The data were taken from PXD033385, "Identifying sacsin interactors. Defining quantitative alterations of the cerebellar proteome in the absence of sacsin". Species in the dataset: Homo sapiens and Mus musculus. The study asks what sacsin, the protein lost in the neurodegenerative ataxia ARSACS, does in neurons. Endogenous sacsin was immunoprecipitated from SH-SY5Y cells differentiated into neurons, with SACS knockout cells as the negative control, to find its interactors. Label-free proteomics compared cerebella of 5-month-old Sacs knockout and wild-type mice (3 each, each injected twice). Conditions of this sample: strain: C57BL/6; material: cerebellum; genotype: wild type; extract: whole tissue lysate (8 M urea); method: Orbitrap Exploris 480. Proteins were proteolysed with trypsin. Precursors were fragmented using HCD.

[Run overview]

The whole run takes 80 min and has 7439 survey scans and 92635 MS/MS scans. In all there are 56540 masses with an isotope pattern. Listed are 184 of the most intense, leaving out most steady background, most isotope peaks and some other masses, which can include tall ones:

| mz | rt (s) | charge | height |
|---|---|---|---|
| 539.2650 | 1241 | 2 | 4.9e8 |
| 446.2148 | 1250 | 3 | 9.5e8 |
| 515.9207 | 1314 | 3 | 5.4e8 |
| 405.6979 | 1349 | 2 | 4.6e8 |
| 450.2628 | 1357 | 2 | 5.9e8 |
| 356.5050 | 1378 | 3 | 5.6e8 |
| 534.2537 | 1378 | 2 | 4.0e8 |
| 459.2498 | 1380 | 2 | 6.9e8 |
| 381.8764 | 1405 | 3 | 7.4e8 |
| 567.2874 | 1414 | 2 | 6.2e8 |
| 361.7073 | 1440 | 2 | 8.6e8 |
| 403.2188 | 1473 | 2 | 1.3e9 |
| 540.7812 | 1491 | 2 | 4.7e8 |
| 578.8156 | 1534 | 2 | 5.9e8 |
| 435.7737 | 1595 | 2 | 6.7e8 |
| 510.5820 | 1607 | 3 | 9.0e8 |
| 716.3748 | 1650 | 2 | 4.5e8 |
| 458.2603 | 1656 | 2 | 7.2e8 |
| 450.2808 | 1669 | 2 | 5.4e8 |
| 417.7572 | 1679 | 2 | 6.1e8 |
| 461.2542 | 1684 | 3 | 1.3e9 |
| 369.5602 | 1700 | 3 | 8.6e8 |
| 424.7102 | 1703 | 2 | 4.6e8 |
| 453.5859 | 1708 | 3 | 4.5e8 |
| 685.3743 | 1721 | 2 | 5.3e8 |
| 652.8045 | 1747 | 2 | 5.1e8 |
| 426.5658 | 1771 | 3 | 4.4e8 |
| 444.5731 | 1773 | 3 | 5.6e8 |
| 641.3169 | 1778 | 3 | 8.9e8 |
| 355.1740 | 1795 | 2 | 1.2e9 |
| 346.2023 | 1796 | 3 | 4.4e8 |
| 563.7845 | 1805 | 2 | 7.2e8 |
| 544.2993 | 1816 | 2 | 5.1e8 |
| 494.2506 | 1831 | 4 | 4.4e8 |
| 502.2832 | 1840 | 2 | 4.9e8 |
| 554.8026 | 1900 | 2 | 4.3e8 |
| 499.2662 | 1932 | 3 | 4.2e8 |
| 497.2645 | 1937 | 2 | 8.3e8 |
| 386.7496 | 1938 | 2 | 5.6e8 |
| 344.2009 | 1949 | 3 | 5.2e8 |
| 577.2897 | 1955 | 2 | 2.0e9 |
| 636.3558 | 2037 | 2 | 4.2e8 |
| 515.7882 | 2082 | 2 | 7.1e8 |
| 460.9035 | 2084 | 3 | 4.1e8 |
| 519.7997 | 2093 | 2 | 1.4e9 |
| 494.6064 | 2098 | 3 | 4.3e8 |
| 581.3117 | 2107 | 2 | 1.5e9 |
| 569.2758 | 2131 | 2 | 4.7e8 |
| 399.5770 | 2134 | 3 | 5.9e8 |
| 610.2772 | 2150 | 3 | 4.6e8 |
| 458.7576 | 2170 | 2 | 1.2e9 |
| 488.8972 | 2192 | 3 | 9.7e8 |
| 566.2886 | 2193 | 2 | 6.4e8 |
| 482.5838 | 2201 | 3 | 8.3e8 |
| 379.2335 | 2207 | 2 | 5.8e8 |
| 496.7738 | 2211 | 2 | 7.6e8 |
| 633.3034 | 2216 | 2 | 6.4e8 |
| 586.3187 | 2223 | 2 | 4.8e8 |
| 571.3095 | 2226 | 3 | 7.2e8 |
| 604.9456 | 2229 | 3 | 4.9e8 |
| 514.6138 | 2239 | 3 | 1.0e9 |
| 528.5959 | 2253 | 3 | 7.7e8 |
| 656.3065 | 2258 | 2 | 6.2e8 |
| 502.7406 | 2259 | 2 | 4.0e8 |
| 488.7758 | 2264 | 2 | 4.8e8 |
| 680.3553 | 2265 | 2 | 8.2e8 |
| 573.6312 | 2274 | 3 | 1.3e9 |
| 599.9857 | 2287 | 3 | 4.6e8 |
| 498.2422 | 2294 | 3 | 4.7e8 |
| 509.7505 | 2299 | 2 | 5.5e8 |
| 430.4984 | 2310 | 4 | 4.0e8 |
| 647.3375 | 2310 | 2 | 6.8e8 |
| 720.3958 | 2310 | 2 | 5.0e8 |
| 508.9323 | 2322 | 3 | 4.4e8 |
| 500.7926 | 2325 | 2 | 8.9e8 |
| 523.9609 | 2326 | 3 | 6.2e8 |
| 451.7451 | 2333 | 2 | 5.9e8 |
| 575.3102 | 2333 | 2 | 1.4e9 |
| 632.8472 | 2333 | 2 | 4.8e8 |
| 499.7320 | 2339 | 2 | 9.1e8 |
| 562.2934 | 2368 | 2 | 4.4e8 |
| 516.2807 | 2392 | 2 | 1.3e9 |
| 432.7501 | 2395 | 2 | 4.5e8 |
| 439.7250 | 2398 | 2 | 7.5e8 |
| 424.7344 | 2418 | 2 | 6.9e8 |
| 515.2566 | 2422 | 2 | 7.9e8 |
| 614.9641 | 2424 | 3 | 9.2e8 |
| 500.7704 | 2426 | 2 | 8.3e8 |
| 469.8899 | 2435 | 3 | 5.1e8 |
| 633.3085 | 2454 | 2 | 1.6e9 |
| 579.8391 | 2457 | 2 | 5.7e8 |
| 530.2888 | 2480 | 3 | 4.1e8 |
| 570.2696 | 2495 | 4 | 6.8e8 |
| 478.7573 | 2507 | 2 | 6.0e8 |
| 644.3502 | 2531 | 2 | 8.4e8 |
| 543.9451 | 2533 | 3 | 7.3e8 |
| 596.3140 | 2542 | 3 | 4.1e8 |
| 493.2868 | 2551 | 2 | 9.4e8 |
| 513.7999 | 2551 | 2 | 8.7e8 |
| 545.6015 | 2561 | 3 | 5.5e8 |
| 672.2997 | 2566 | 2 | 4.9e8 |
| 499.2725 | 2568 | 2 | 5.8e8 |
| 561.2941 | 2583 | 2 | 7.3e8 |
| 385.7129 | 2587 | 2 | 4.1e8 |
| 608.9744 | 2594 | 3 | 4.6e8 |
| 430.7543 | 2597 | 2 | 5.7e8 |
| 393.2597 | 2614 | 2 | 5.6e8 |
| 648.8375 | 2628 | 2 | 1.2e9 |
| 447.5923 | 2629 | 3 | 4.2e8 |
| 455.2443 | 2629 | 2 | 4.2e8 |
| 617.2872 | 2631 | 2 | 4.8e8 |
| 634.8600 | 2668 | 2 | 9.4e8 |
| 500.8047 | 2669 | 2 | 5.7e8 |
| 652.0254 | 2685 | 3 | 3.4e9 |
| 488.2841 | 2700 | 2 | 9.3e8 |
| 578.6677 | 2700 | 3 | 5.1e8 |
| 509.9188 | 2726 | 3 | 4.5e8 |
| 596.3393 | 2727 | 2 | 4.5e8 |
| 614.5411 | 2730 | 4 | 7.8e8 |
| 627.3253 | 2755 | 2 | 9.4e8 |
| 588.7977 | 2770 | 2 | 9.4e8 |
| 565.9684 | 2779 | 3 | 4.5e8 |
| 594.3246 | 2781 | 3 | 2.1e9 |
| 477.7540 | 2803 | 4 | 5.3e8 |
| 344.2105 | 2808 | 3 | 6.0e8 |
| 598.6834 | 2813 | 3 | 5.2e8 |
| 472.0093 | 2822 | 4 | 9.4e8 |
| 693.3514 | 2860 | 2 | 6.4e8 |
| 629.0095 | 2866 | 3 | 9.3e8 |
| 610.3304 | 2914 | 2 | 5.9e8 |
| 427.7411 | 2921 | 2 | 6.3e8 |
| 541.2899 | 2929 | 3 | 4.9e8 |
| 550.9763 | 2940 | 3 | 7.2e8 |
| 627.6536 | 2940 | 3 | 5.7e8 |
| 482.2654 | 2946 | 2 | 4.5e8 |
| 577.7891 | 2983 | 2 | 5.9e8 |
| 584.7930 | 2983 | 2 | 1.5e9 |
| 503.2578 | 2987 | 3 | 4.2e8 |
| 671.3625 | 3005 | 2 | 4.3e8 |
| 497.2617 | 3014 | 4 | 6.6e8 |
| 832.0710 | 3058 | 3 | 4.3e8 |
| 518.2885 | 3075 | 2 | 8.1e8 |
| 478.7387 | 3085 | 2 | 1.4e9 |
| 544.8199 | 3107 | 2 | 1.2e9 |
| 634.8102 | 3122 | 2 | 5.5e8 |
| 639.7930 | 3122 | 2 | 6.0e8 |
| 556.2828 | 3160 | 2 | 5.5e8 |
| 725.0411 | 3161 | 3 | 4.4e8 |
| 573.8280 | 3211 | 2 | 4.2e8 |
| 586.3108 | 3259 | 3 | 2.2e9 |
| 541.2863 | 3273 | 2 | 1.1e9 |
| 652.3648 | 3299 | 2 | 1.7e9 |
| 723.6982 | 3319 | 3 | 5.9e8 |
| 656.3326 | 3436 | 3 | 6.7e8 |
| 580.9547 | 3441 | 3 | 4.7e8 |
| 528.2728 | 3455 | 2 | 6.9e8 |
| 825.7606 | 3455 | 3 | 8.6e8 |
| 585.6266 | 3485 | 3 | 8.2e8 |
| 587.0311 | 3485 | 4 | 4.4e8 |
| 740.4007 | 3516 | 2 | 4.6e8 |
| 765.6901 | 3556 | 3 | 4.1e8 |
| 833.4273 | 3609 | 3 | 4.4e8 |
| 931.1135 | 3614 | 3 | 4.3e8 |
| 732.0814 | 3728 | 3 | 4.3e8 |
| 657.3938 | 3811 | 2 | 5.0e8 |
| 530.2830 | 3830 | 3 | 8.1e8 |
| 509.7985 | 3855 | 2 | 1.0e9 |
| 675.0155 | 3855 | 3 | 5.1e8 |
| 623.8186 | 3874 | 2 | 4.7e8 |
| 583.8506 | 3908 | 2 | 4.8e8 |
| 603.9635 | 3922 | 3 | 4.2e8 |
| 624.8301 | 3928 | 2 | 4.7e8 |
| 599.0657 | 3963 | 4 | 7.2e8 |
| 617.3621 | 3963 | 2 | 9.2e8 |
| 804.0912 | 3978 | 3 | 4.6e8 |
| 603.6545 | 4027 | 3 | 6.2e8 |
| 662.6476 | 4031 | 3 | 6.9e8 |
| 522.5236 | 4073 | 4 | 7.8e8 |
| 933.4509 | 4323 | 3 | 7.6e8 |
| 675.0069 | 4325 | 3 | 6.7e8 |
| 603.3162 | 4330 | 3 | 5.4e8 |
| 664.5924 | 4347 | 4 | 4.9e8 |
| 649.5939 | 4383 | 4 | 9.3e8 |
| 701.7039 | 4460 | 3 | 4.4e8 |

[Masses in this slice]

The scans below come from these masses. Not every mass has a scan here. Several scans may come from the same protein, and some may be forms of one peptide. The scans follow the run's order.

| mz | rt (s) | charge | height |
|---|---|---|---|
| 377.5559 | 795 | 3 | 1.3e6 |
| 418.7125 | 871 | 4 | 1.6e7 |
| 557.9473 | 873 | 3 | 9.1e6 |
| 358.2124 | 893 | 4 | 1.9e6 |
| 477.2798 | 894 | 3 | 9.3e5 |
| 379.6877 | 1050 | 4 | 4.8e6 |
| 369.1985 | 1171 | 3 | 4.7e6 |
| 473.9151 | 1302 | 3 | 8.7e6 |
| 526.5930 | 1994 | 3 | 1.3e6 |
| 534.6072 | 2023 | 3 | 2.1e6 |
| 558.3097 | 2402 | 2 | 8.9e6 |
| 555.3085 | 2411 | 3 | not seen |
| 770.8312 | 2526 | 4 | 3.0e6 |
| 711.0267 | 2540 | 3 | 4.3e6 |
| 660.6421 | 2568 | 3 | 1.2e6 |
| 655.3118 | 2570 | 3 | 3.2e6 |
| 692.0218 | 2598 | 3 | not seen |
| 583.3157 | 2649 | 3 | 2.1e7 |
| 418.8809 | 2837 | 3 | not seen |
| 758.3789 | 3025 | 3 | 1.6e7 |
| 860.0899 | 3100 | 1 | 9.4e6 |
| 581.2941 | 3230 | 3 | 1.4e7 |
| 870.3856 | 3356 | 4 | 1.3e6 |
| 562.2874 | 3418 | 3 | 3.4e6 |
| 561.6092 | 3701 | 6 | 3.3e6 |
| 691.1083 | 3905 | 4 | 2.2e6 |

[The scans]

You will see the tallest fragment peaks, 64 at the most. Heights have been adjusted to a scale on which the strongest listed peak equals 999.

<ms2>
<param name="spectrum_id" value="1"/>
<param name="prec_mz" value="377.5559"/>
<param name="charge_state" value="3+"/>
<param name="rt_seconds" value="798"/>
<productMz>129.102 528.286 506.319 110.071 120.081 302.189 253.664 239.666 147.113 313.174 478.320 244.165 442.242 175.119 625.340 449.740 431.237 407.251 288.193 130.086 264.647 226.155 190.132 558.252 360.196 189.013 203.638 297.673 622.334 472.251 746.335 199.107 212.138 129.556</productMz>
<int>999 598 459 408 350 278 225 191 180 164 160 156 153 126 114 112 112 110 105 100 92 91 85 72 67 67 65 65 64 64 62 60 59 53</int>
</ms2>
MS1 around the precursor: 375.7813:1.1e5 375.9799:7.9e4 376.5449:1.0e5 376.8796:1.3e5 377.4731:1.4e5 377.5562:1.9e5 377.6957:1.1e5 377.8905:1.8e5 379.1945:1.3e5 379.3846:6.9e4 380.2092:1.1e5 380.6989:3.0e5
Proposed peptides:
- HRLVPPAQGR - 99%
Source protein: E3 ubiquitin-protein ligase TRIM9 (Trim9, Q8C7M3)
Matched peaks: 110.071 imm. H | 175.119 y1 | 253.664 b4²⁺ | 264.647 y5²⁺ | 302.189 b5²⁺ | 313.174 y6²⁺ | 360.196 y3 | 407.251 b3 | 431.237 y4 | 506.319 b4 | 528.286 y5 | 625.340 y6

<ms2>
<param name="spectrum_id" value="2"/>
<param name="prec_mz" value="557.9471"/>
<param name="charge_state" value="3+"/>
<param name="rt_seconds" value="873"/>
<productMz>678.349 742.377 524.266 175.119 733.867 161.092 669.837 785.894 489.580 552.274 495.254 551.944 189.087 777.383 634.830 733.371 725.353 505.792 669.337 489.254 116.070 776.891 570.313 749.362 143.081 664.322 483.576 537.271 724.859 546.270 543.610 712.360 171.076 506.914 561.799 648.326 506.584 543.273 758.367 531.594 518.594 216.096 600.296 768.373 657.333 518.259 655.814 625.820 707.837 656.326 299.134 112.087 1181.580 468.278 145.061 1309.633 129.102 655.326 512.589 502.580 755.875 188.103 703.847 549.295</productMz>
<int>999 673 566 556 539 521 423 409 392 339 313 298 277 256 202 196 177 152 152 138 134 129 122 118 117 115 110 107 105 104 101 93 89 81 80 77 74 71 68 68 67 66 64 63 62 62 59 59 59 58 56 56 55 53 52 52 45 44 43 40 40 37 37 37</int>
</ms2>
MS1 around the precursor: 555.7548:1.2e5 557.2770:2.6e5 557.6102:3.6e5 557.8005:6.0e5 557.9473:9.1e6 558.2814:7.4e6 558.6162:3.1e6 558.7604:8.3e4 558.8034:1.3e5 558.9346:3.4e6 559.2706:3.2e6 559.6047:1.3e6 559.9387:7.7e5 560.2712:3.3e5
Proposed peptides:
- TSQSEETRVWHRR - 99%
Source protein: Calcium/calmodulin-dependent protein kinase type II subunit beta (Camk2b, P28652) (or a close relative)
Matched peaks: 112.087 imm. R-NH3 | 161.092 a2 | 171.076 b2-H2O | 175.119 y1 | 188.103 internal-SQ-CO | 189.087 b2 | 216.096 internal-SQ | 299.134 b3-H2O | 468.278 y3 | 495.254 y11³⁺ | 505.792 y7²⁺ | 524.266 y12³⁺ | 551.944 precursor-H2O³⁺ | 552.274 precursor-NH3³⁺ | 561.799 y8-NH3²⁺ | 570.313 y8²⁺ | 634.830 y9²⁺ | 669.337 y10-H2O²⁺ | 669.837 y10-NH3²⁺ | 678.349 y10²⁺ | 733.371 y11-H2O²⁺ | 733.867 y11-NH3²⁺ | 742.377 y11²⁺ | 749.362 b12²⁺ | 776.891 y12-H2O²⁺ | 777.383 y12-NH3²⁺ | 785.894 y12²⁺

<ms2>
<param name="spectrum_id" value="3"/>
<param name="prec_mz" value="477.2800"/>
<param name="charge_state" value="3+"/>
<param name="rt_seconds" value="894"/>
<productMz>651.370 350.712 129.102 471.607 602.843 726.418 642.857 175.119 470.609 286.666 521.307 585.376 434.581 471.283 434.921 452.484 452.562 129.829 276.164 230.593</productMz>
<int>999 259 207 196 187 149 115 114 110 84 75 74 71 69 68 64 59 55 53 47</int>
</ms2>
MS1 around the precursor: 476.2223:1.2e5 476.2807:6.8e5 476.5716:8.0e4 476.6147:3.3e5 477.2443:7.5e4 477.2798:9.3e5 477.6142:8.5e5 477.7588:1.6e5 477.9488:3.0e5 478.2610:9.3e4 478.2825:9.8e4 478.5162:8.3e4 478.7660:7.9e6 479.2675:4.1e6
Proposed peptides:
- KPYGRDKPLISR - 90%
Source protein: Calcium-transporting ATPase (Atp2b3, Q0VF55)
Matched peaks: 175.119 y1 | 434.581 y11³⁺ | 471.283 precursor-H2O³⁺ | 471.607 precursor-NH3³⁺ | 521.307 y9²⁺ | 585.376 y5 | 602.843 y10²⁺ | 642.857 y11-NH3²⁺ | 651.370 y11²⁺

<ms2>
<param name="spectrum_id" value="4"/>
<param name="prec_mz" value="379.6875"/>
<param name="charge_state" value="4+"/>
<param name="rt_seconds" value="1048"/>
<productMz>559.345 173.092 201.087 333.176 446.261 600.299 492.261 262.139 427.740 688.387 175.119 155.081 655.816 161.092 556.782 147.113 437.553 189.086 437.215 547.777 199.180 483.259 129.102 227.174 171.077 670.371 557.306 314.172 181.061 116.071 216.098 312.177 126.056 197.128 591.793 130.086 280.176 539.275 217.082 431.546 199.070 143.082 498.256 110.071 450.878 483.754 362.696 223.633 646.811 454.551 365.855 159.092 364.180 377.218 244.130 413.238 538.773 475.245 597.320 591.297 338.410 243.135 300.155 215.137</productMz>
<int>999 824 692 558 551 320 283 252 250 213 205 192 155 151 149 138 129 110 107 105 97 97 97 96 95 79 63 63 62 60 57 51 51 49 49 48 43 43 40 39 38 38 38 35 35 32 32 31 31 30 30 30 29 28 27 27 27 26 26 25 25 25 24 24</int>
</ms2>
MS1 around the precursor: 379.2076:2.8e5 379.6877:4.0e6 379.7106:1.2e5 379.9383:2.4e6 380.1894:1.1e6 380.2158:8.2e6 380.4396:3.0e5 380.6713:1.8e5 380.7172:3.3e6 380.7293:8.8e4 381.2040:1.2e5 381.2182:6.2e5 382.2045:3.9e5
Compared with scan 2, this peptide measures about 156.10 Da lighter. Recurring here: that scan's b2 and y1. Shifted by that mass, divided by the ion's charge: that scan's y3 to 312.177 (y2 here), y7²⁺ to 427.740 (y6²⁺ here), y8²⁺ to 492.261 (y7²⁺ here), y9²⁺ to 556.782 (y8²⁺ here), y10²⁺ to 600.299 (y9²⁺ here).
Proposed peptides:
- TSQSEETRVWHR - 99%
Source protein: Calcium/calmodulin-dependent protein kinase type II subunit beta (Camk2b, P28652) (or a close relative)
Matched peaks: 110.071 imm. H | 159.092 imm. W | 161.092 a2 | 171.077 b2-H2O | 175.119 y1 | 189.086 b2 | 312.177 y2 | 377.218 y5²⁺ | 427.740 y6²⁺ | 483.259 y7-H2O²⁺ | 492.261 y7²⁺ | 498.256 y3 | 547.777 y8-H2O²⁺ | 556.782 y8²⁺ | 591.297 y9-H2O²⁺ | 597.320 y4 | 600.299 y9²⁺ | 655.816 y10-NH3²⁺

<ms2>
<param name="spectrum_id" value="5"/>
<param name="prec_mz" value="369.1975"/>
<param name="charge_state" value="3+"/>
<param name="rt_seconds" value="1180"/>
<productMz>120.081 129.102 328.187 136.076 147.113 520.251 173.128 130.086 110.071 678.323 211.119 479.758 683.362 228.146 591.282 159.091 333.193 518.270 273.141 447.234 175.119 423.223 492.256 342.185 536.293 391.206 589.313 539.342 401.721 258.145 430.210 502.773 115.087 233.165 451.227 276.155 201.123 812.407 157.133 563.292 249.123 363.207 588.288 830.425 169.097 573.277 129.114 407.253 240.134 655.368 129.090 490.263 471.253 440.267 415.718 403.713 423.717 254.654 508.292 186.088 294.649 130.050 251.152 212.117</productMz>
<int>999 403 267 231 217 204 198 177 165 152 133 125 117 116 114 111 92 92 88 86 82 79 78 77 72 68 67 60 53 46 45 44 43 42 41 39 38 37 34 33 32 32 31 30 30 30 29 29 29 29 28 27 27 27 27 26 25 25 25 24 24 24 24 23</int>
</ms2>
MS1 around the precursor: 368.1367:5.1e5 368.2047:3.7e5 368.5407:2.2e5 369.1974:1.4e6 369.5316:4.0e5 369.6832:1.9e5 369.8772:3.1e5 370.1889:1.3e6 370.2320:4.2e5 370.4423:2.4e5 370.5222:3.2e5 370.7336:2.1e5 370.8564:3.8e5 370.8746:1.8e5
Proposed peptides:
- FLREHFEK - 95%
Source protein: cAMP-dependent protein kinase type I-beta regulatory subunit (Prkar1b, P12849)
Matched peaks: 110.071 imm. H | 120.081 imm. F | 129.102 y1-H2O | 129.114 imm. R | 130.086 y1-NH3 | 147.113 y1 | 212.117 y3²⁺ | 233.165 a2 | 258.145 y2-H2O | 276.155 y2 | 342.185 b5²⁺ | 415.718 b6²⁺ | 423.223 y3 | 479.758 y7²⁺ | 536.293 internal-LREH | 655.368 a5 | 683.362 b5 | 830.425 b6

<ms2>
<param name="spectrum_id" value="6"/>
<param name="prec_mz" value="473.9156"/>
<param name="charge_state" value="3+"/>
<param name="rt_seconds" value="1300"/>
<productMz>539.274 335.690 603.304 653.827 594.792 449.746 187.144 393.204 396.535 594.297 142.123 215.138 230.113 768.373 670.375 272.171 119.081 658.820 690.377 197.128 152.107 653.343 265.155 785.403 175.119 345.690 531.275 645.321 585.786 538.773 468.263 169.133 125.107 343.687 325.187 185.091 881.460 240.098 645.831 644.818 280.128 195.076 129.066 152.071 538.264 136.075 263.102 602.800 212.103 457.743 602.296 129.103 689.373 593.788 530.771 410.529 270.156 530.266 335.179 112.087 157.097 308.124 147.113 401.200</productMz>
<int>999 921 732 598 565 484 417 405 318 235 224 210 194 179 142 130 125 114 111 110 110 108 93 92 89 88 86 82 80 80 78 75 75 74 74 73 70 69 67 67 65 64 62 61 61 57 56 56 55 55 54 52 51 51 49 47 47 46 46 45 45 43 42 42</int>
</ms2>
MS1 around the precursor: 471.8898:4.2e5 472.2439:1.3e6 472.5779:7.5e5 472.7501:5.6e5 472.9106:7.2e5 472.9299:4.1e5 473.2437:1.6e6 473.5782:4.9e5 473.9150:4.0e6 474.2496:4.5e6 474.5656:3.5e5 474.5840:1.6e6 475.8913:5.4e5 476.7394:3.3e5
Proposed peptides: no peptide assigned

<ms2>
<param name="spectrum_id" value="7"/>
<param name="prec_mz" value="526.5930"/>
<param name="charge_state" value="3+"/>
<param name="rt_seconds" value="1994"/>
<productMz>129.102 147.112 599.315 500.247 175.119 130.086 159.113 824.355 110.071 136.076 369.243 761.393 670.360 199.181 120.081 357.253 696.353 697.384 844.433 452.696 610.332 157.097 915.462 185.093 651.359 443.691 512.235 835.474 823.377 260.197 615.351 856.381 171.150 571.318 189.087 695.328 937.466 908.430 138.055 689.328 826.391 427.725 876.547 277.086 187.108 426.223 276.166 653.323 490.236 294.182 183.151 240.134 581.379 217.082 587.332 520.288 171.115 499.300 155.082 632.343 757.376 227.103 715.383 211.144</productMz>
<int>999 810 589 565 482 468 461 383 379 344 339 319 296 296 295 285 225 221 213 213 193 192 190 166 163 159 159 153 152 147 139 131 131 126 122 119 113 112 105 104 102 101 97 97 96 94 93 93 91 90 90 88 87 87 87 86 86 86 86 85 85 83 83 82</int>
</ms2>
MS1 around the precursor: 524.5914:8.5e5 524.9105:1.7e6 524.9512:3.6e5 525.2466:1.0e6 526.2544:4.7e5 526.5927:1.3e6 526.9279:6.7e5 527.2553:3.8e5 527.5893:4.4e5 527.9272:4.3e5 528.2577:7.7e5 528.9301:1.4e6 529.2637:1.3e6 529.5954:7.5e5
Proposed peptides:
- KQDGAVAM(ox)EM(ox)QPLK - 99%
Source protein: Calcium-transporting ATPase (Atp2b3, Q0VF55)
Matched peaks: 129.102 y1-H2O | 130.086 y1-NH3 | 147.112 y1 | 240.134 b2-NH3 | 260.197 y2 | 357.253 y3 | 490.236 y8²⁺ | 500.247 b5 | 571.318 a6 | 599.315 b6 | 632.343 y5 | 653.323 b7-NH3 | 670.360 b7 | 761.393 y6 | 844.433 y7-CH4SO | 908.430 y7 | 915.462 y8-CH4SO

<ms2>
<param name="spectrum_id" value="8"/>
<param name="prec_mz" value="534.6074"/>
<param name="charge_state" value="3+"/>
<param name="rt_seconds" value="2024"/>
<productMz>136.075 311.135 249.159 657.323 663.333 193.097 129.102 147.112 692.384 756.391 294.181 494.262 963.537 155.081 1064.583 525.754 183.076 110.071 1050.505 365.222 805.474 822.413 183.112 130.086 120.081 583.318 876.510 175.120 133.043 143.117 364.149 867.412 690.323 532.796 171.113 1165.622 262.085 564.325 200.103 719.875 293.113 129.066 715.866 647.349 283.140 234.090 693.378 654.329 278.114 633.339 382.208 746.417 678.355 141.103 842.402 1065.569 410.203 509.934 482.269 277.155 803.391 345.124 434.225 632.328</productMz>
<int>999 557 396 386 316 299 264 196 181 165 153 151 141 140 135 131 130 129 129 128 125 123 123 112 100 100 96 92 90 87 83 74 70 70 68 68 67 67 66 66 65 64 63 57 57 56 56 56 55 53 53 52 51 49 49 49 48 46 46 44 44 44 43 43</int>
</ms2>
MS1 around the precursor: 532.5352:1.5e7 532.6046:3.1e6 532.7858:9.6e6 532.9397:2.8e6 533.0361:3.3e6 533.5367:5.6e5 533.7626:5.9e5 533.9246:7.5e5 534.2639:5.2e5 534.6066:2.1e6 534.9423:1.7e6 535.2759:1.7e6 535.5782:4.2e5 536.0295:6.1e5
Proposed peptides:
- YIC(cam)TTSAIQNRFK - 99%
Source protein: ATP-citrate synthase (Acly, Q91V92)
Matched peaks: 120.081 imm. F | 129.102 y1-H2O | 130.086 y1-NH3 | 133.043 imm. C(cam) | 136.075 imm. Y | 147.112 y1 | 234.090 internal-C(cam)T-CO | 249.159 a2 | 262.085 internal-C(cam)T | 277.155 b2 | 294.181 y2 | 482.269 y8²⁺ | 532.796 y9²⁺ | 564.325 y4 | 583.318 y10²⁺ | 654.329 y11-H2O²⁺ | 663.333 y11²⁺ | 692.384 y5 | 719.875 y12²⁺ | 805.474 y6 | 876.510 y7 | 963.537 y8 | 1064.583 y9 | 1165.622 y10

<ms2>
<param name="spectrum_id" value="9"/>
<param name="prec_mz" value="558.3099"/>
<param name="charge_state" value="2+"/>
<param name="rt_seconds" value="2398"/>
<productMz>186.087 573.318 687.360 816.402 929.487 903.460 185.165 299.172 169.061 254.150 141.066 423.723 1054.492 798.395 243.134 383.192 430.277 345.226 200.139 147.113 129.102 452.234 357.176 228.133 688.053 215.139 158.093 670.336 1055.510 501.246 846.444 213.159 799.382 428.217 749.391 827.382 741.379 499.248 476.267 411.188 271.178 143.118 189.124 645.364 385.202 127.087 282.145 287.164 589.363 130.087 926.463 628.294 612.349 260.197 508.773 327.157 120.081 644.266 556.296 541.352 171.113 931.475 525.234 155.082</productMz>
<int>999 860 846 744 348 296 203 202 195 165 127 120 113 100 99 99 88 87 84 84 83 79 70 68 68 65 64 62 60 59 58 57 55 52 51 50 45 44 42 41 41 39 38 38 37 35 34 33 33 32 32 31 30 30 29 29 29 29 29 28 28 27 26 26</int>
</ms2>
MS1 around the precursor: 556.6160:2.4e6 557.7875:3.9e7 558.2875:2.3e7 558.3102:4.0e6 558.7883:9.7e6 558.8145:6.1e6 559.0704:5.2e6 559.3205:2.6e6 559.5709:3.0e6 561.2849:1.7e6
Proposed peptides:
- VLGPC(cam)SEILK - 90%
Source protein: cAMP-dependent protein kinase type I-beta regulatory subunit (Prkar1b, P12849)
Matched peaks: 129.102 y1-H2O | 130.087 y1-NH3 | 147.113 y1 | 185.165 a2 | 213.159 b2 | 260.197 y2 | 423.723 y7²⁺ | 452.234 y8²⁺ | 508.773 y9²⁺ | 749.391 y6 | 846.444 y7 | 903.460 y8

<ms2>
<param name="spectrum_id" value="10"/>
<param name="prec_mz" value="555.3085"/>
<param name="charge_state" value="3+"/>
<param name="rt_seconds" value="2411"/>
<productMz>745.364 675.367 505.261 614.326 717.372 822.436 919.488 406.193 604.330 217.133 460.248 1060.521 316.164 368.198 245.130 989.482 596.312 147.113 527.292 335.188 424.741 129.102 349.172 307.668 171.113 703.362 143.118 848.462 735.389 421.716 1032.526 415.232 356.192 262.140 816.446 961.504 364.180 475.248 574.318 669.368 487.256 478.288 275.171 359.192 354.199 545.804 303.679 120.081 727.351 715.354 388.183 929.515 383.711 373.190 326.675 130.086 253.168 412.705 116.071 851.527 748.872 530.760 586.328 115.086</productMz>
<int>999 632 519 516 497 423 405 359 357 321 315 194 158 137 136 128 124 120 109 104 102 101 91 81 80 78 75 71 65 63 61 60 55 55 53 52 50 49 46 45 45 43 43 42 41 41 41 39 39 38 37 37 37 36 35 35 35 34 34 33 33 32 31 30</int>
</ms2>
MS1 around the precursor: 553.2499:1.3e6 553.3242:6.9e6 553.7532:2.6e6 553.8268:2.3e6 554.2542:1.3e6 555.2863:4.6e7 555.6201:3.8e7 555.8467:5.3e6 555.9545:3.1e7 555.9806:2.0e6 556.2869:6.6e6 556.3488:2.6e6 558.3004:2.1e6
Proposed peptides:
- ARHLQELLEVAEQK - 99%
Source protein: Liprin-alpha 4 (Ppfia4, B8QI36)
Matched peaks: 129.102 y1-H2O | 130.086 y1-NH3 | 147.113 y1 | 275.171 y2 | 303.679 b5²⁺ | 359.192 b6-H2O²⁺ | 368.198 b6²⁺ | 424.741 b7²⁺ | 475.248 y4 | 478.288 b4 | 545.804 b9²⁺ | 574.318 y5 | 586.328 b10-H2O²⁺ | 703.362 y6 | 717.372 b6-H2O | 735.389 b6 | 816.446 y7

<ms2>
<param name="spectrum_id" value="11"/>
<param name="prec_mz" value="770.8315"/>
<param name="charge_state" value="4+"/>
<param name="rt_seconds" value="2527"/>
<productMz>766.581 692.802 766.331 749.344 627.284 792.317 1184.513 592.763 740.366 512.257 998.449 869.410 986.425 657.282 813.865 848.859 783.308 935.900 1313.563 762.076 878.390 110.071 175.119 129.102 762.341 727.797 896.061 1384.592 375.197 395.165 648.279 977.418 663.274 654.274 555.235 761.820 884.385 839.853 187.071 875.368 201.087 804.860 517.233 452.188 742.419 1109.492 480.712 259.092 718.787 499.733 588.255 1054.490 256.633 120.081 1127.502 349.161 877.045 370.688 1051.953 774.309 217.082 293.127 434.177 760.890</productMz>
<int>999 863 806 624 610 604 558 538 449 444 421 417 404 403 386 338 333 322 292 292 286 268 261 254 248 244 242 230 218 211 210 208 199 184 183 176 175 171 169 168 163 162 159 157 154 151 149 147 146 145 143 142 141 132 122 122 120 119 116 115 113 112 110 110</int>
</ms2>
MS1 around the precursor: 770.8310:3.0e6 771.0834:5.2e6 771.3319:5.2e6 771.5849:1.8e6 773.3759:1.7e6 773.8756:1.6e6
Proposed peptides:
- EAGHGPGKDEMTDEELAEGEEEIDHAER - 99%
Source protein: Calcium-transporting ATPase (Atp2b3, Q0VF55)
Matched peaks: 110.071 imm. H | 175.119 y1 | 187.071 internal-EG | 201.087 b2 | 217.082 internal-TD | 256.633 y4²⁺ | 259.092 internal-EE | 349.161 internal-GHGP | 370.688 y6²⁺ | 375.197 y3 | 395.165 b4 | 434.177 b5-H2O | 452.188 b5 | 480.712 b10-H2O²⁺ | 499.733 y8²⁺ | 512.257 y4 | 555.235 b11²⁺ | 588.255 b7-H2O | 592.763 y10²⁺ | 627.284 y5 | 648.279 y11-H2O²⁺ | 654.274 b13-H2O²⁺ | 657.282 y11²⁺ | 663.274 b13²⁺ | 692.802 y12²⁺ | 718.787 b14-H2O²⁺ | 727.797 b14²⁺ | 740.366 y6 | 749.344 y13²⁺ | 766.331 precursor-H2O⁴⁺ | 766.581 precursor-NH3⁴⁺ | 783.308 b15-H2O²⁺ | 792.317 b15²⁺ | 804.860 y14-H2O²⁺ | 813.865 y14²⁺ | 839.853 b16-H2O²⁺ | 848.859 b16²⁺ | 869.410 y7 | 875.368 b17-H2O²⁺ | 877.045 y23³⁺ | 878.390 y15²⁺ | 884.385 b17²⁺ | 896.061 y24³⁺ | 935.900 y16²⁺ | 977.418 b19²⁺ | 986.425 y17²⁺ | 998.449 y8 | 1051.953 y18²⁺ | 1109.492 y9-H2O | 1127.502 y9 | 1184.513 y10 | 1313.563 y11 | 1384.592 y12

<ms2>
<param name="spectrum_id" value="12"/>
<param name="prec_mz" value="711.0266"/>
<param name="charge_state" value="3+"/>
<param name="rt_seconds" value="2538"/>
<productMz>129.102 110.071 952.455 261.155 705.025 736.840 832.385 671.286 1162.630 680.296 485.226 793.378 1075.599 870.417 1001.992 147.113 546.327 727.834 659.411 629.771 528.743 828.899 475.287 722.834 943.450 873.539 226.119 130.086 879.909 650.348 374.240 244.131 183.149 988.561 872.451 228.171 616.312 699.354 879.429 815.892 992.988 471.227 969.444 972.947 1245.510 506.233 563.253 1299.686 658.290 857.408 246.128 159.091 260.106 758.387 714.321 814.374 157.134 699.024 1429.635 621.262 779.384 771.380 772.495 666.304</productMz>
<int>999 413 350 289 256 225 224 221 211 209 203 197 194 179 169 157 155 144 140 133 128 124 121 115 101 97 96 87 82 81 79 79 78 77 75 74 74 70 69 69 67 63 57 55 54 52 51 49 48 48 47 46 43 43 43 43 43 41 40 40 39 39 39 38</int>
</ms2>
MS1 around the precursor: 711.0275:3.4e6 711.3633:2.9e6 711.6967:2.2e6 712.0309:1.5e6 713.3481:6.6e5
Proposed peptides:
- KVC(cam)IDSEHSSDTLLATLNK - 99%
Source protein: Copper transport protein ATOX1 (Atox1, O08997)
Matched peaks: 110.071 imm. H | 129.102 y1-H2O | 130.086 y1-NH3 | 147.113 y1 | 228.171 b2 | 244.131 y2-NH3 | 260.106 internal-VC(cam) | 261.155 y2 | 374.240 y3 | 475.287 y4 | 485.226 b8²⁺ | 528.743 b9²⁺ | 546.327 y5 | 563.253 b10-H2O²⁺ | 616.312 b5 | 621.262 b11-NH3²⁺ | 629.771 b11²⁺ | 650.348 y12²⁺ | 659.411 y6 | 671.286 b12-H2O²⁺ | 680.296 b12²⁺ | 705.025 precursor-H2O³⁺ | 727.834 b13-H2O²⁺ | 736.840 b13²⁺ | 758.387 y14²⁺ | 772.495 y7 | 793.378 b14²⁺ | 814.374 b7-H2O | 815.892 y15²⁺ | 828.899 b15²⁺ | 832.385 b7 | 870.417 b16-H2O²⁺ | 872.451 y16²⁺ | 873.539 y8 | 879.429 b16²⁺ | 943.450 y17-H2O²⁺ | 952.455 y17²⁺ | 969.444 b8 | 988.561 y9 | 992.988 b18²⁺ | 1001.992 y18²⁺ | 1075.599 y10 | 1162.630 y11 | 1299.686 y12

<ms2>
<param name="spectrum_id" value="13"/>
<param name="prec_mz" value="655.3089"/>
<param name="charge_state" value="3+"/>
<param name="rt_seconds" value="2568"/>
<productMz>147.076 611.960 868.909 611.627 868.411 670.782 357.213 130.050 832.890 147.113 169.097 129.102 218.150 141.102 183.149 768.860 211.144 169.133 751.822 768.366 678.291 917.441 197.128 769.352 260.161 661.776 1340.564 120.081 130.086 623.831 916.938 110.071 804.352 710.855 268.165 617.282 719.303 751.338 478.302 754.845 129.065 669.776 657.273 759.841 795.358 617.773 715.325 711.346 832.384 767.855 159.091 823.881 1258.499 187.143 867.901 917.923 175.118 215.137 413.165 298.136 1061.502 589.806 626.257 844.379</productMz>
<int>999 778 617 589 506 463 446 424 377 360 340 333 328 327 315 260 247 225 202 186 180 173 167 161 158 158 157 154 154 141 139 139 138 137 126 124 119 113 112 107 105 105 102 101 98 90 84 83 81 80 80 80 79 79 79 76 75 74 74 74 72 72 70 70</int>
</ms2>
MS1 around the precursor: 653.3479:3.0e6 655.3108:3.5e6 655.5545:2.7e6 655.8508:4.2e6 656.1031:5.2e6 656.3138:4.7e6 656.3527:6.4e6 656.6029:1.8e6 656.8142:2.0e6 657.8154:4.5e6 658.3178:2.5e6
Proposed peptides:
- W(ox)QNVHFHC(cam)SGAPVAPLQ - 15%
- WQNVHFH(ox)C(cam)SGAPVAPLQ - 15%
Source protein: Calcium/calmodulin-dependent protein kinase type II subunit beta (Camk2b, P28652), if the peptide is right
Matched peaks, assuming the first: 110.071 imm. H | 120.081 imm. F | 129.065 y1-H2O | 130.050 y1-NH3 | 147.076 y1 | 159.091 imm. W | 260.161 y2 | 268.165 internal-APV | 357.213 y3 | 478.302 internal-PVAPL | 626.257 b10-H2O²⁺ | 661.776 b11-H2O²⁺ | 670.782 b11²⁺ | 710.855 y13²⁺ | 719.303 b12²⁺ | 759.841 b13-H2O²⁺ | 795.358 b14-H2O²⁺ | 804.352 b14²⁺ | 844.379 b15-NH3²⁺ | 1340.564 b11

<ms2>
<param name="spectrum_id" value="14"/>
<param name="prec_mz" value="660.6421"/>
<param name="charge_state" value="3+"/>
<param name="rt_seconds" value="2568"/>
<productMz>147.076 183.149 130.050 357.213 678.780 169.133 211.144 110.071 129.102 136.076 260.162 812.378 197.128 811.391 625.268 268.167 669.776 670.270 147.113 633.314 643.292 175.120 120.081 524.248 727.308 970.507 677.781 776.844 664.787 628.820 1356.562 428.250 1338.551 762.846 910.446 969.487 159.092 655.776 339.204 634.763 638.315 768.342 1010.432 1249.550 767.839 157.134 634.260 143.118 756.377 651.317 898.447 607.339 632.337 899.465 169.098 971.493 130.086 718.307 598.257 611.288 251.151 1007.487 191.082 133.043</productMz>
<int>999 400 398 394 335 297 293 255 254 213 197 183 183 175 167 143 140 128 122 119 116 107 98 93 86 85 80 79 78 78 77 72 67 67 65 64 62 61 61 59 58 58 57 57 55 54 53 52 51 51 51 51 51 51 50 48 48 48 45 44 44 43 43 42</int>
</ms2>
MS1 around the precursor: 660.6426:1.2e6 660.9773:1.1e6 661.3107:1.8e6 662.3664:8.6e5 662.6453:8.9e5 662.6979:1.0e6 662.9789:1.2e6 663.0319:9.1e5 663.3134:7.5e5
Proposed peptides:
- W(diox)QNVHFHC(cam)SGAPVAPLQ - 25%
Source protein: Calcium/calmodulin-dependent protein kinase type II subunit beta (Camk2b, P28652), if the peptide is right
Matched peaks: 110.071 imm. H | 120.081 imm. F | 130.050 y1-NH3 | 133.043 imm. C(cam) | 147.076 y1 | 159.092 imm. W | 169.098 internal-AP | 169.133 internal-PV-CO | 183.149 internal-PL-CO | 191.082 a1 | 197.128 internal-PV | 211.144 internal-PL | 260.162 y2 | 268.167 internal-APV | 339.204 y3-H2O | 357.213 y3 | 428.250 y4 | 607.339 y6-NH3 | 633.314 y12-H2O²⁺ | 634.260 b10-H2O²⁺ | 634.763 b10-H2O²⁺ M+1 | 669.776 b11-H2O²⁺ | 670.270 b11-NH3²⁺ | 678.780 b11²⁺ | 718.307 b12-H2O²⁺ | 727.308 b12²⁺ | 767.839 b13-H2O²⁺ | 768.342 b13-H2O²⁺ M+1 | 776.844 b13²⁺ | 1338.551 b11-H2O | 1356.562 b11

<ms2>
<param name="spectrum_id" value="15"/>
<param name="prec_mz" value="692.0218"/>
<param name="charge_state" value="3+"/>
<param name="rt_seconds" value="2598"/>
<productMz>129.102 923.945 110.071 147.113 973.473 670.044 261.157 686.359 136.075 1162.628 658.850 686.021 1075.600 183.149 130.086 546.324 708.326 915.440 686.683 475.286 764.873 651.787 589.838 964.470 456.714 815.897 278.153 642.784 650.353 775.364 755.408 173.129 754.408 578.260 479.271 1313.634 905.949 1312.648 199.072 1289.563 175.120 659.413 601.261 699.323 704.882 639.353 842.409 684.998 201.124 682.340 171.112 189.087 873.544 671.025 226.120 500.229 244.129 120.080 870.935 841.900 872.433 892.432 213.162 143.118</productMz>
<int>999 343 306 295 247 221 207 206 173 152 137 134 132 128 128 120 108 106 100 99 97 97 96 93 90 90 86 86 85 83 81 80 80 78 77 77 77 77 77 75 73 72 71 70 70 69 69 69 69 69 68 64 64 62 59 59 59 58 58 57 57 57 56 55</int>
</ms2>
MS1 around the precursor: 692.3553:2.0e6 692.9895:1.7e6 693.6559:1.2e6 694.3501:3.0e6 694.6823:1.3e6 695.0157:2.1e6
Compared with scan 12, this peptide measures about 57.01 Da lighter. Recurring here: that scan's y5, y6, y8, y10, y11, y12²⁺, y15²⁺ and y16²⁺. Shifted by that mass, divided by the ion's charge: that scan's b7 to 775.364, b8²⁺ to 456.714, b9²⁺ to 500.229, b11²⁺ to 601.261, b12²⁺ to 651.787.
Proposed peptides:
- KVCIDSEHSSDTLLATLNK - 99%
Source protein: Copper transport protein ATOX1 (Atox1, O08997)
Matched peaks: 110.071 imm. H | 129.102 y1-H2O | 130.086 y1-NH3 | 147.113 y1 | 244.129 y2-NH3 | 261.157 y2 | 456.714 b8²⁺ | 475.286 y4 | 500.229 b9²⁺ | 546.324 y5 | 601.261 b11²⁺ | 642.784 b12-H2O²⁺ | 650.353 y12²⁺ | 651.787 b12²⁺ | 659.413 y6 | 686.021 precursor-H2O³⁺ | 686.359 precursor-H2O³⁺ M+1 | 699.323 b13-H2O²⁺ | 708.326 b13²⁺ | 764.873 b14²⁺ | 775.364 b7 | 815.897 y15²⁺ | 841.900 b16-H2O²⁺ | 842.409 b16-NH3²⁺ | 872.433 y16²⁺ | 873.544 y8 | 915.440 y17-NH3²⁺ | 923.945 y17²⁺ | 964.470 b18²⁺ | 973.473 y18²⁺ | 1075.600 y10 | 1162.628 y11

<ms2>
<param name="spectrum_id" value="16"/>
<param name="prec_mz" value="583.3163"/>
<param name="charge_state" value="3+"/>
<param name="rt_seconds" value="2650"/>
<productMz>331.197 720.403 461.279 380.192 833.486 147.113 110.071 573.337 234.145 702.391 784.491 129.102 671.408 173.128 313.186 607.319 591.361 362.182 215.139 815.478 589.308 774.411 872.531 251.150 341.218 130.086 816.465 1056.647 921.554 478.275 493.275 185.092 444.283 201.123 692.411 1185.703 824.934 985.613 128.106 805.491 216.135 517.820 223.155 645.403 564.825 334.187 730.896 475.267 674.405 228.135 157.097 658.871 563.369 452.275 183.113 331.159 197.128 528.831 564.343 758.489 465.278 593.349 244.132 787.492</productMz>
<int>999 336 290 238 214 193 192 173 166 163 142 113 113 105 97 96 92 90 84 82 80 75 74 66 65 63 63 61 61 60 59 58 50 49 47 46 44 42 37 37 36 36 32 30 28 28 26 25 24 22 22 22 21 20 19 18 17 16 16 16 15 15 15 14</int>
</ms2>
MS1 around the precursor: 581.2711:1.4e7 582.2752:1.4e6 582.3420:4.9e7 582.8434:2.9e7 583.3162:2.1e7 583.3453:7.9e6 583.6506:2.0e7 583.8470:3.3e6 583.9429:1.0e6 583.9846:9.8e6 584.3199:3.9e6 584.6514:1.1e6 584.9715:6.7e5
Proposed peptides:
- VTSGSMEALNLTQLRK - 99%
Source protein: Liprin-alpha 4 (Ppfia4, B8QI36)
Matched peaks: 129.102 y1-H2O | 130.086 y1-NH3 | 147.113 y1 | 173.128 a2 | 183.113 b2-H2O | 201.123 b2 | 528.831 y9²⁺ | 593.349 y10²⁺ | 645.403 y5 | 658.871 y11²⁺ | 702.391 y12²⁺ | 730.896 y13²⁺ | 758.489 y6 | 774.411 y14²⁺ | 824.934 y15²⁺ | 872.531 y7 | 985.613 y8 | 1056.647 y9 | 1185.703 y10
Probable co-eluting peptide: ELHINLIPSK (2+, m/z 582.34): 234.145 y2 | 331.197 y3 | 380.192 b3 | 444.283 y4 | 493.275 b4 | 607.319 b5 | 671.408 y6 | 720.403 b6 | 784.491 y7 | 833.486 b7 | 921.554 y8

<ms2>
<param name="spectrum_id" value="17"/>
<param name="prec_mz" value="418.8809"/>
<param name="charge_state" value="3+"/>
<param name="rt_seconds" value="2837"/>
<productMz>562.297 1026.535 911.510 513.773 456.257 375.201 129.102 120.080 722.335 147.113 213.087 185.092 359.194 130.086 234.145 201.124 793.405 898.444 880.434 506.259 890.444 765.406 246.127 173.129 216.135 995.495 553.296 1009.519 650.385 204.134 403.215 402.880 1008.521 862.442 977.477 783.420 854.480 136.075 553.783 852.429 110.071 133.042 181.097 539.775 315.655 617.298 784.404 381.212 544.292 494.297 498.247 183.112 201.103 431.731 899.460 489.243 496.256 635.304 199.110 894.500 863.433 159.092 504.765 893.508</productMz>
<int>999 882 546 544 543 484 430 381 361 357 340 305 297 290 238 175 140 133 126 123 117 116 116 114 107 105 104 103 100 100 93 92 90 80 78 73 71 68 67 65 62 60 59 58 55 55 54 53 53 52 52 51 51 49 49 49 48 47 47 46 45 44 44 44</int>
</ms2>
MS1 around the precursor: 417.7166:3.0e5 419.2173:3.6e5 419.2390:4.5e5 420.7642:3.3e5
Proposed peptides:
- MPDGGFRLFSK - 99%
Source protein: Calcium-transporting ATPase (Atp2b3, Q0VF55)
Matched peaks: 120.080 imm. F | 129.102 y1-H2O | 130.086 y1-NH3 | 147.113 y1 | 185.092 internal-PD-CO | 201.103 a2 | 213.087 internal-PD | 216.135 y2-H2O | 234.145 y2 | 375.201 y10³⁺ | 381.212 y3 | 456.257 y8²⁺ | 494.297 y4 | 504.765 y9-H2O²⁺ | 513.773 y9²⁺ | 553.296 y10-H2O²⁺ | 553.783 y10-NH3²⁺ | 562.297 y10²⁺ | 854.480 y7 | 911.510 y8 | 1008.521 y9-H2O | 1009.519 y9-H2O M+1 | 1026.535 y9

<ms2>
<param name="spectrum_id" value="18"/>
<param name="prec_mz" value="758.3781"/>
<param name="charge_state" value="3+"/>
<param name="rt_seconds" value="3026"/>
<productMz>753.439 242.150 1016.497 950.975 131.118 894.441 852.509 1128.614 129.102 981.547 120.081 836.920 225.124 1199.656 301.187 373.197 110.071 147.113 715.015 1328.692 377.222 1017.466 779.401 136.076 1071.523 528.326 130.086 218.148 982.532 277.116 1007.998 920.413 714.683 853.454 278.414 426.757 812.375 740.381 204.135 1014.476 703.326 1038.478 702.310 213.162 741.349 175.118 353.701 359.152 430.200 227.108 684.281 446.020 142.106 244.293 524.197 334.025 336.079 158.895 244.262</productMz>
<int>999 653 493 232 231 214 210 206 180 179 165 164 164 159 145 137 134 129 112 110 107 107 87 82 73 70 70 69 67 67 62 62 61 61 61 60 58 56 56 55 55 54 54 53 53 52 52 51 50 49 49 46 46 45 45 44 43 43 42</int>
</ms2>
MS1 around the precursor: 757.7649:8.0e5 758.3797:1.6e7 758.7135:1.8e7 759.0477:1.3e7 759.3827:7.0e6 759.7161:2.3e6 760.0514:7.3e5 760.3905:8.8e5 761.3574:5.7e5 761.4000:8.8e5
Proposed peptides:
- IQMLDDTQEAFEVPQRAPGK - 99%
Source protein: FERM, ARHGEF and pleckstrin domain-containing protein 1 (Farp1, F8VPU2)
Matched peaks: 120.081 imm. F | 129.102 y1-H2O | 130.086 y1-NH3 | 147.113 y1 | 204.135 y2 | 225.124 b2-NH3 | 242.150 b2 | 277.116 internal-FE | 301.187 y3 | 377.222 y7²⁺ | 426.757 y8²⁺ | 528.326 y5 | 753.439 y7 | 779.401 y14²⁺ | 836.920 y15²⁺ | 852.509 y8 | 894.441 y16²⁺ | 950.975 y17²⁺ | 981.547 y9 | 1016.497 y18²⁺ | 1071.523 y19-H2O²⁺ | 1128.614 y10 | 1199.656 y11 | 1328.692 y12

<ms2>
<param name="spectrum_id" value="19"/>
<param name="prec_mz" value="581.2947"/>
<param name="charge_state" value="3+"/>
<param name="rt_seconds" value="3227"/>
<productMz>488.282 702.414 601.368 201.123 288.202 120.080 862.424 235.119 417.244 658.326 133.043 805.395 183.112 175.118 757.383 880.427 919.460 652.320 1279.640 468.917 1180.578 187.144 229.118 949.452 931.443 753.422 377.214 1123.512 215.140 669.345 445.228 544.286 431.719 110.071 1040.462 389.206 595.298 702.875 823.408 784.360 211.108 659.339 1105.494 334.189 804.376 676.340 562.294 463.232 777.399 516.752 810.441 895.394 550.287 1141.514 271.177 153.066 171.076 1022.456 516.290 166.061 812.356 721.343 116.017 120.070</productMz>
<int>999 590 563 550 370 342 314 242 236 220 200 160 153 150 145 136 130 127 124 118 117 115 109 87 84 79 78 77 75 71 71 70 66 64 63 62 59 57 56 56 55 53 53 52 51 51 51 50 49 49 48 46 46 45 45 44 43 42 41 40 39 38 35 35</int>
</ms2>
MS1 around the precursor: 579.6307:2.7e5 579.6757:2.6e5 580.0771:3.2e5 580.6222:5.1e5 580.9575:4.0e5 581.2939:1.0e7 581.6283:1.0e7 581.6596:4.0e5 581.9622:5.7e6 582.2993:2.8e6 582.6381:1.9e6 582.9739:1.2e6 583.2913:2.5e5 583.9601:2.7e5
Proposed peptides:
- EVPHVGGFGC(cam)TLAELR - 99%
Source protein: Calcium-transporting ATPase (Atp2b3, Q0VF55)
Matched peaks: 110.071 imm. H | 120.080 imm. F | 133.043 imm. C(cam) | 175.118 y1 | 187.144 internal-TL-CO | 201.123 a2 | 211.108 b2-H2O | 215.140 internal-TL | 229.118 b2 | 235.119 internal-PH | 271.177 y2-NH3 | 288.202 y2 | 334.189 internal-VPH | 417.244 y3 | 431.719 y7²⁺ | 463.232 b4 | 488.282 y4 | 544.286 b5-H2O | 562.294 b5 | 595.298 internal-PHVGGF | 601.368 y5 | 658.326 b7-H2O | 676.340 b7 | 702.414 y6 | 757.383 y14²⁺ | 805.395 b8-H2O | 823.408 b8 | 862.424 b9-H2O | 880.427 b9 | 919.460 y8 | 1022.456 b10-H2O | 1040.462 b10 | 1123.512 b11-H2O | 1141.514 b11 | 1180.578 y11 | 1279.640 y12

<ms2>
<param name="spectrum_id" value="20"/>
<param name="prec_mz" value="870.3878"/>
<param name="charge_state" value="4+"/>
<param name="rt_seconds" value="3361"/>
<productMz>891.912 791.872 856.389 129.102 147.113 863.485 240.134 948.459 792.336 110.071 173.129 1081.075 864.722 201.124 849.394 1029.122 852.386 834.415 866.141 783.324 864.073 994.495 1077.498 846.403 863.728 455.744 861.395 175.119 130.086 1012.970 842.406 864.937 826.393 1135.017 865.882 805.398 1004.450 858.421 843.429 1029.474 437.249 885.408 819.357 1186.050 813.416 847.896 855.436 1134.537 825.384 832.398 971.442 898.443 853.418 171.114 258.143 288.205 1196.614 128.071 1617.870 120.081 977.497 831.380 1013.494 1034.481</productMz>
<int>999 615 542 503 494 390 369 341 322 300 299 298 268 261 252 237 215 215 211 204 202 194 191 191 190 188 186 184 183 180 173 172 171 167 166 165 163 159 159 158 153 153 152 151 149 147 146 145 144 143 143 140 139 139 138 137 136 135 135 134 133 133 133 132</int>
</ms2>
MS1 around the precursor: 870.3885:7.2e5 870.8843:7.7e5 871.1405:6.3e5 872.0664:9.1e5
Compared with scan 11, the neutral mass is about 398.23 Da heavier. Shared peaks include scan 11's y1. Shifted by that mass, divided by the ion's charge: that scan's y4²⁺ to 455.744 (y7²⁺ here), y10²⁺ to 791.872 (y13²⁺ here), y11²⁺ to 856.389 (y14²⁺ here), y12²⁺ to 891.912 (y15²⁺ here), y13²⁺ to 948.459 (y16²⁺ here).
Proposed peptides:
- EAGHGPGKDEMTDEELAEGEEEIDHAERELR - 90%
Source protein: Calcium-transporting ATPase (Atp2b3, Q0VF55)
Matched peaks: 110.071 imm. H | 175.119 y1 | 288.205 y2 | 455.744 y7²⁺ | 783.324 b15-H2O²⁺ | 791.872 y13²⁺ | 831.380 b9-H2O | 847.896 y14-NH3²⁺ | 849.394 b9 | 856.389 y14²⁺ | 865.882 precursor-H2O⁴⁺ | 866.141 precursor-NH3⁴⁺ | 891.912 y15²⁺ | 948.459 y16²⁺ | 1004.450 y17-NH3²⁺ | 1012.970 y17²⁺ | 1077.498 y18²⁺ | 1135.017 y19²⁺

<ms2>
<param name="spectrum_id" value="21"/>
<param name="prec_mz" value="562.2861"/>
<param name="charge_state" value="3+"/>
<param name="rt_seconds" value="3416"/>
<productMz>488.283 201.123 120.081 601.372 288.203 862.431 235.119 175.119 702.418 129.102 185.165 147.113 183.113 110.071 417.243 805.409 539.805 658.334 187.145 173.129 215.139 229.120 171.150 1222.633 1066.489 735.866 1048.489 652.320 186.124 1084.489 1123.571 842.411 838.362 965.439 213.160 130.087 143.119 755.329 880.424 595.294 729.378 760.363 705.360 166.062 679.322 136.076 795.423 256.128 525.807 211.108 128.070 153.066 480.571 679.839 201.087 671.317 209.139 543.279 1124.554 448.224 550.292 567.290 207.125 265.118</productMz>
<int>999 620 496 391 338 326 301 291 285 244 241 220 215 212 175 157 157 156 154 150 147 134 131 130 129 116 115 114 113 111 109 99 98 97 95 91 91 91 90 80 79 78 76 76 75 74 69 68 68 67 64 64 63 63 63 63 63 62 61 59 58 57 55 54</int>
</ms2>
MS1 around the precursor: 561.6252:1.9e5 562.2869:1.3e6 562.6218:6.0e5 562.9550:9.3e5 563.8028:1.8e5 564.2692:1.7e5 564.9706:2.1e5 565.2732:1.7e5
Relative to scan 19, this peptide measures about 57.03 Da lighter. The peaks in common include that scan's b2, b9, y1, y2, y3, y4, y5 and y6. Shifted by that mass: scan 19's b11 to 1084.489, y8 to 862.431, y11 to 1123.571, y12 to 1222.633.
Proposed peptides:
- EVPHVGGFGCTLAELR - 99%
Source protein: Calcium-transporting ATPase (Atp2b3, Q0VF55)
Matched peaks: 110.071 imm. H | 120.081 imm. F | 175.119 y1 | 187.145 internal-TL-CO | 201.087 internal-AE | 201.123 a2 | 207.125 internal-PH-CO | 211.108 b2-H2O | 215.139 internal-TL | 229.120 b2 | 235.119 internal-PH | 288.203 y2 | 417.243 y3 | 488.283 y4 | 601.372 y5 | 658.334 b7-H2O | 702.418 y6 | 805.409 y7 | 862.431 y8 | 880.424 b9 | 965.439 b10-H2O | 1066.489 b11-H2O | 1084.489 b11 | 1123.571 y11 | 1222.633 y12

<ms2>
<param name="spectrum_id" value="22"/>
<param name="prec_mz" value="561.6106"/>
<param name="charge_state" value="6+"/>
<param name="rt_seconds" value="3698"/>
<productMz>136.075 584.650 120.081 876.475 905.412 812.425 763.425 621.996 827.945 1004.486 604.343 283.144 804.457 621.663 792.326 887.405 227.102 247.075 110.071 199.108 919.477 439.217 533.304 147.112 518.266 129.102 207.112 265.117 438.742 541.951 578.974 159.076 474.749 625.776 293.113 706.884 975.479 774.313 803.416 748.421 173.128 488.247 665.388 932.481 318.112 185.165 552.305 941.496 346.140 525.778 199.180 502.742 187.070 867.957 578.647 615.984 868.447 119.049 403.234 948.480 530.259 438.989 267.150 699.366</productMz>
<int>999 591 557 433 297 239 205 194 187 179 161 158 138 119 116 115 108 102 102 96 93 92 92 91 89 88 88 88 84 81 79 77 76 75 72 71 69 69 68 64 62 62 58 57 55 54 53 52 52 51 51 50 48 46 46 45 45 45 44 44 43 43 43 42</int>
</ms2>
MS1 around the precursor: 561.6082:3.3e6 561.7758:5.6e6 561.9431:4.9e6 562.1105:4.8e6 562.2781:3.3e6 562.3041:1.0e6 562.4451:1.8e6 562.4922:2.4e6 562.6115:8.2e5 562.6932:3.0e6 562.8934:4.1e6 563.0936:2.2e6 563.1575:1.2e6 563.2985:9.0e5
Proposed peptides:
- FFDHSGTLVMDAYEPEISRLHDSLATERK - 99%
Source protein: Signal peptidase complex subunit 2 (Spcs2, Q9CYN2)
Matched peaks: 110.071 imm. H | 120.081 imm. F | 129.102 y1-H2O | 136.075 imm. Y | 147.112 y1 | 159.076 internal-GT | 187.070 internal-DA | 199.108 internal-EP-CO | 227.102 internal-EP | 247.075 internal-MD | 265.117 b4-H2O²⁺ | 267.150 a2 | 293.113 internal-YE | 318.112 internal-MDA | 346.140 b6²⁺ | 502.742 b9²⁺ | 533.304 y4 | 552.305 y14³⁺ | 584.650 y15³⁺ | 604.343 y5 | 625.776 b11²⁺ | 706.884 y12²⁺ | 763.425 y13²⁺ | 774.313 b7-H2O | 792.326 b7 | 804.457 y7 | 827.945 y14²⁺ | 867.957 y15-NH3²⁺ | 876.475 y15²⁺ | 887.405 b8-H2O | 905.412 b8 | 919.477 y8 | 932.481 y16-NH3²⁺ | 1004.486 b9

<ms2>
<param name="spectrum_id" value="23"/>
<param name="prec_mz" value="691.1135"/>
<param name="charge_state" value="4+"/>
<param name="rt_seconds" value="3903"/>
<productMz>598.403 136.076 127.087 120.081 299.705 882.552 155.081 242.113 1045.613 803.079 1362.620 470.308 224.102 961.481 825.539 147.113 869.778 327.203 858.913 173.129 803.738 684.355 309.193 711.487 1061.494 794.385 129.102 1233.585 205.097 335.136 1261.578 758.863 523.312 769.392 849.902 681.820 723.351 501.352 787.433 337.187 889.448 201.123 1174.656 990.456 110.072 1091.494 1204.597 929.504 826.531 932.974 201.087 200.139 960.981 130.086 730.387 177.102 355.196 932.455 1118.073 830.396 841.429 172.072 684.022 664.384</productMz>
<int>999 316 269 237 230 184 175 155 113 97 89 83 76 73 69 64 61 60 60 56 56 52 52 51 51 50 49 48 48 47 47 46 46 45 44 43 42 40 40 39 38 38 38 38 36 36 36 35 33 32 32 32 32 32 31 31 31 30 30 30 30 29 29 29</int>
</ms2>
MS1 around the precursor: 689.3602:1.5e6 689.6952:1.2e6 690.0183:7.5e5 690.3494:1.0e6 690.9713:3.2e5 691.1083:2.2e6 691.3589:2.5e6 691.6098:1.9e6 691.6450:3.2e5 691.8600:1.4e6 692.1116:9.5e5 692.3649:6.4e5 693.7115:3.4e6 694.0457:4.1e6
Proposed peptides:
- GPSLTAEEERFLDAAEYGNIPVVRK - 90%
Source protein: Short transient receptor potential channel 3 (Trpc3, Q9QZC1)
Matched peaks: 120.081 imm. F | 127.087 a2 | 129.102 y1-H2O | 130.086 y1-NH3 | 136.076 imm. Y | 147.113 y1 | 155.081 b2 | 172.072 internal-GN | 173.129 internal-SL-CO | 200.139 y5³⁺ | 201.087 internal-AE | 201.123 internal-SL | 224.102 b3-H2O | 242.113 b3 | 299.705 y5²⁺ | 327.203 a4 | 335.136 internal-YGN | 337.187 b4-H2O | 355.196 b4 | 501.352 y4 | 523.312 y9²⁺ | 598.403 y5 | 711.487 y6 | 723.351 b13²⁺ | 758.863 b14²⁺ | 769.392 y20³⁺ | 794.385 b15²⁺ | 803.079 y21³⁺ | 849.902 b16-H2O²⁺ | 858.913 b16²⁺ | 869.778 y23³⁺ | 882.552 y8 | 1045.613 y9 | 1118.073 y19²⁺ | 1174.656 y10

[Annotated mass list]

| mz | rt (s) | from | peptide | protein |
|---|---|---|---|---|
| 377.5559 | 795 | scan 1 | HRLVPPAQGR | Trim9 |
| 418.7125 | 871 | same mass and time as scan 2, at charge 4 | TSQSEETRVWHRR | Camk2b (or a close relative) |
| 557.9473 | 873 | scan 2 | TSQSEETRVWHRR | Camk2b (or a close relative) |
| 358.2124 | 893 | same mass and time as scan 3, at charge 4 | KPYGRDKPLISR | Atp2b3 |
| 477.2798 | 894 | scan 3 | KPYGRDKPLISR | Atp2b3 |
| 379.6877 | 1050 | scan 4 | TSQSEETRVWHR | Camk2b (or a close relative) |
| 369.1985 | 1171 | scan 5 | FLREHFEK | Prkar1b |
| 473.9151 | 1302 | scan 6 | no label | - |
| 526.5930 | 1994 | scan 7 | KQDGAVAM(ox)EM(ox)QPLK | Atp2b3 |
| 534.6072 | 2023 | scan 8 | YIC(cam)TTSAIQNRFK | Acly |
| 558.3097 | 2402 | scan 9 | VLGPC(cam)SEILK | Prkar1b |
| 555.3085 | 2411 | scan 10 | ARHLQELLEVAEQK | Ppfia4 |
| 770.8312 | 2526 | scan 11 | EAGHGPGKDEMTDEELAEGEEEIDHAER | Atp2b3 |
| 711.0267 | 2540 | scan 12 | KVC(cam)IDSEHSSDTLLATLNK | Atox1 |
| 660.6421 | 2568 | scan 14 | W(diox)QNVHFHC(cam)SGAPVAPLQ (only a guess) | Camk2b, if the peptide is right |
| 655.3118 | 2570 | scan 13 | W(ox)QNVHFHC(cam)SGAPVAPLQ (only a guess) | Camk2b, if the peptide is right |
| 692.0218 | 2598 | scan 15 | KVCIDSEHSSDTLLATLNK | Atox1 |
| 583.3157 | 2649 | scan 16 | VTSGSMEALNLTQLRK | Ppfia4 |
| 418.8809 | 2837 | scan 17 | MPDGGFRLFSK | Atp2b3 |
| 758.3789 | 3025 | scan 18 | IQMLDDTQEAFEVPQRAPGK | Farp1 |
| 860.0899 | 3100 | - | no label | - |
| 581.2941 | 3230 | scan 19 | EVPHVGGFGC(cam)TLAELR | Atp2b3 |
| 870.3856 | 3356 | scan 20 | EAGHGPGKDEMTDEELAEGEEEIDHAERELR | Atp2b3 |
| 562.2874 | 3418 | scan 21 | EVPHVGGFGCTLAELR | Atp2b3 |
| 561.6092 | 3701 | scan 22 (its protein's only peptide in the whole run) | FFDHSGTLVMDAYEPEISRLHDSLATERK | Spcs2 (rests on one peptide) |
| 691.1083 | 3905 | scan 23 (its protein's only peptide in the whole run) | GPSLTAEEERFLDAAEYGNIPVVRK | Trpc3 (rests on one peptide) |

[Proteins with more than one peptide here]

- Scans 2 and 4: 2 peptides of Calcium/calmodulin-dependent protein kinase type II subunit beta (Camk2b, P28652). These scans cover residues 510-522 of its 542 residues. Each could also come from a close relative. Scans 13 and 14 may belong here too.
- Scans 3, 7, 11, 17, 19, 20 and 21: 6 peptides of Calcium-transporting ATPase (Atp2b3, Q0VF55). These scans cover residues 20-35, 322-335, 589-599, 912-923 and 1068-1098 of its 1220 residues.
- Scans 5 and 9: 2 peptides of cAMP-dependent protein kinase type I-beta regulatory subunit (Prkar1b, P12849). These scans cover residues 49-56 and 358-367 of its 381 residues.
- Scans 10 and 16: 2 peptides of Liprin-alpha 4 (Ppfia4, B8QI36). These scans cover residues 340-353 and 609-624 of its 1187 residues.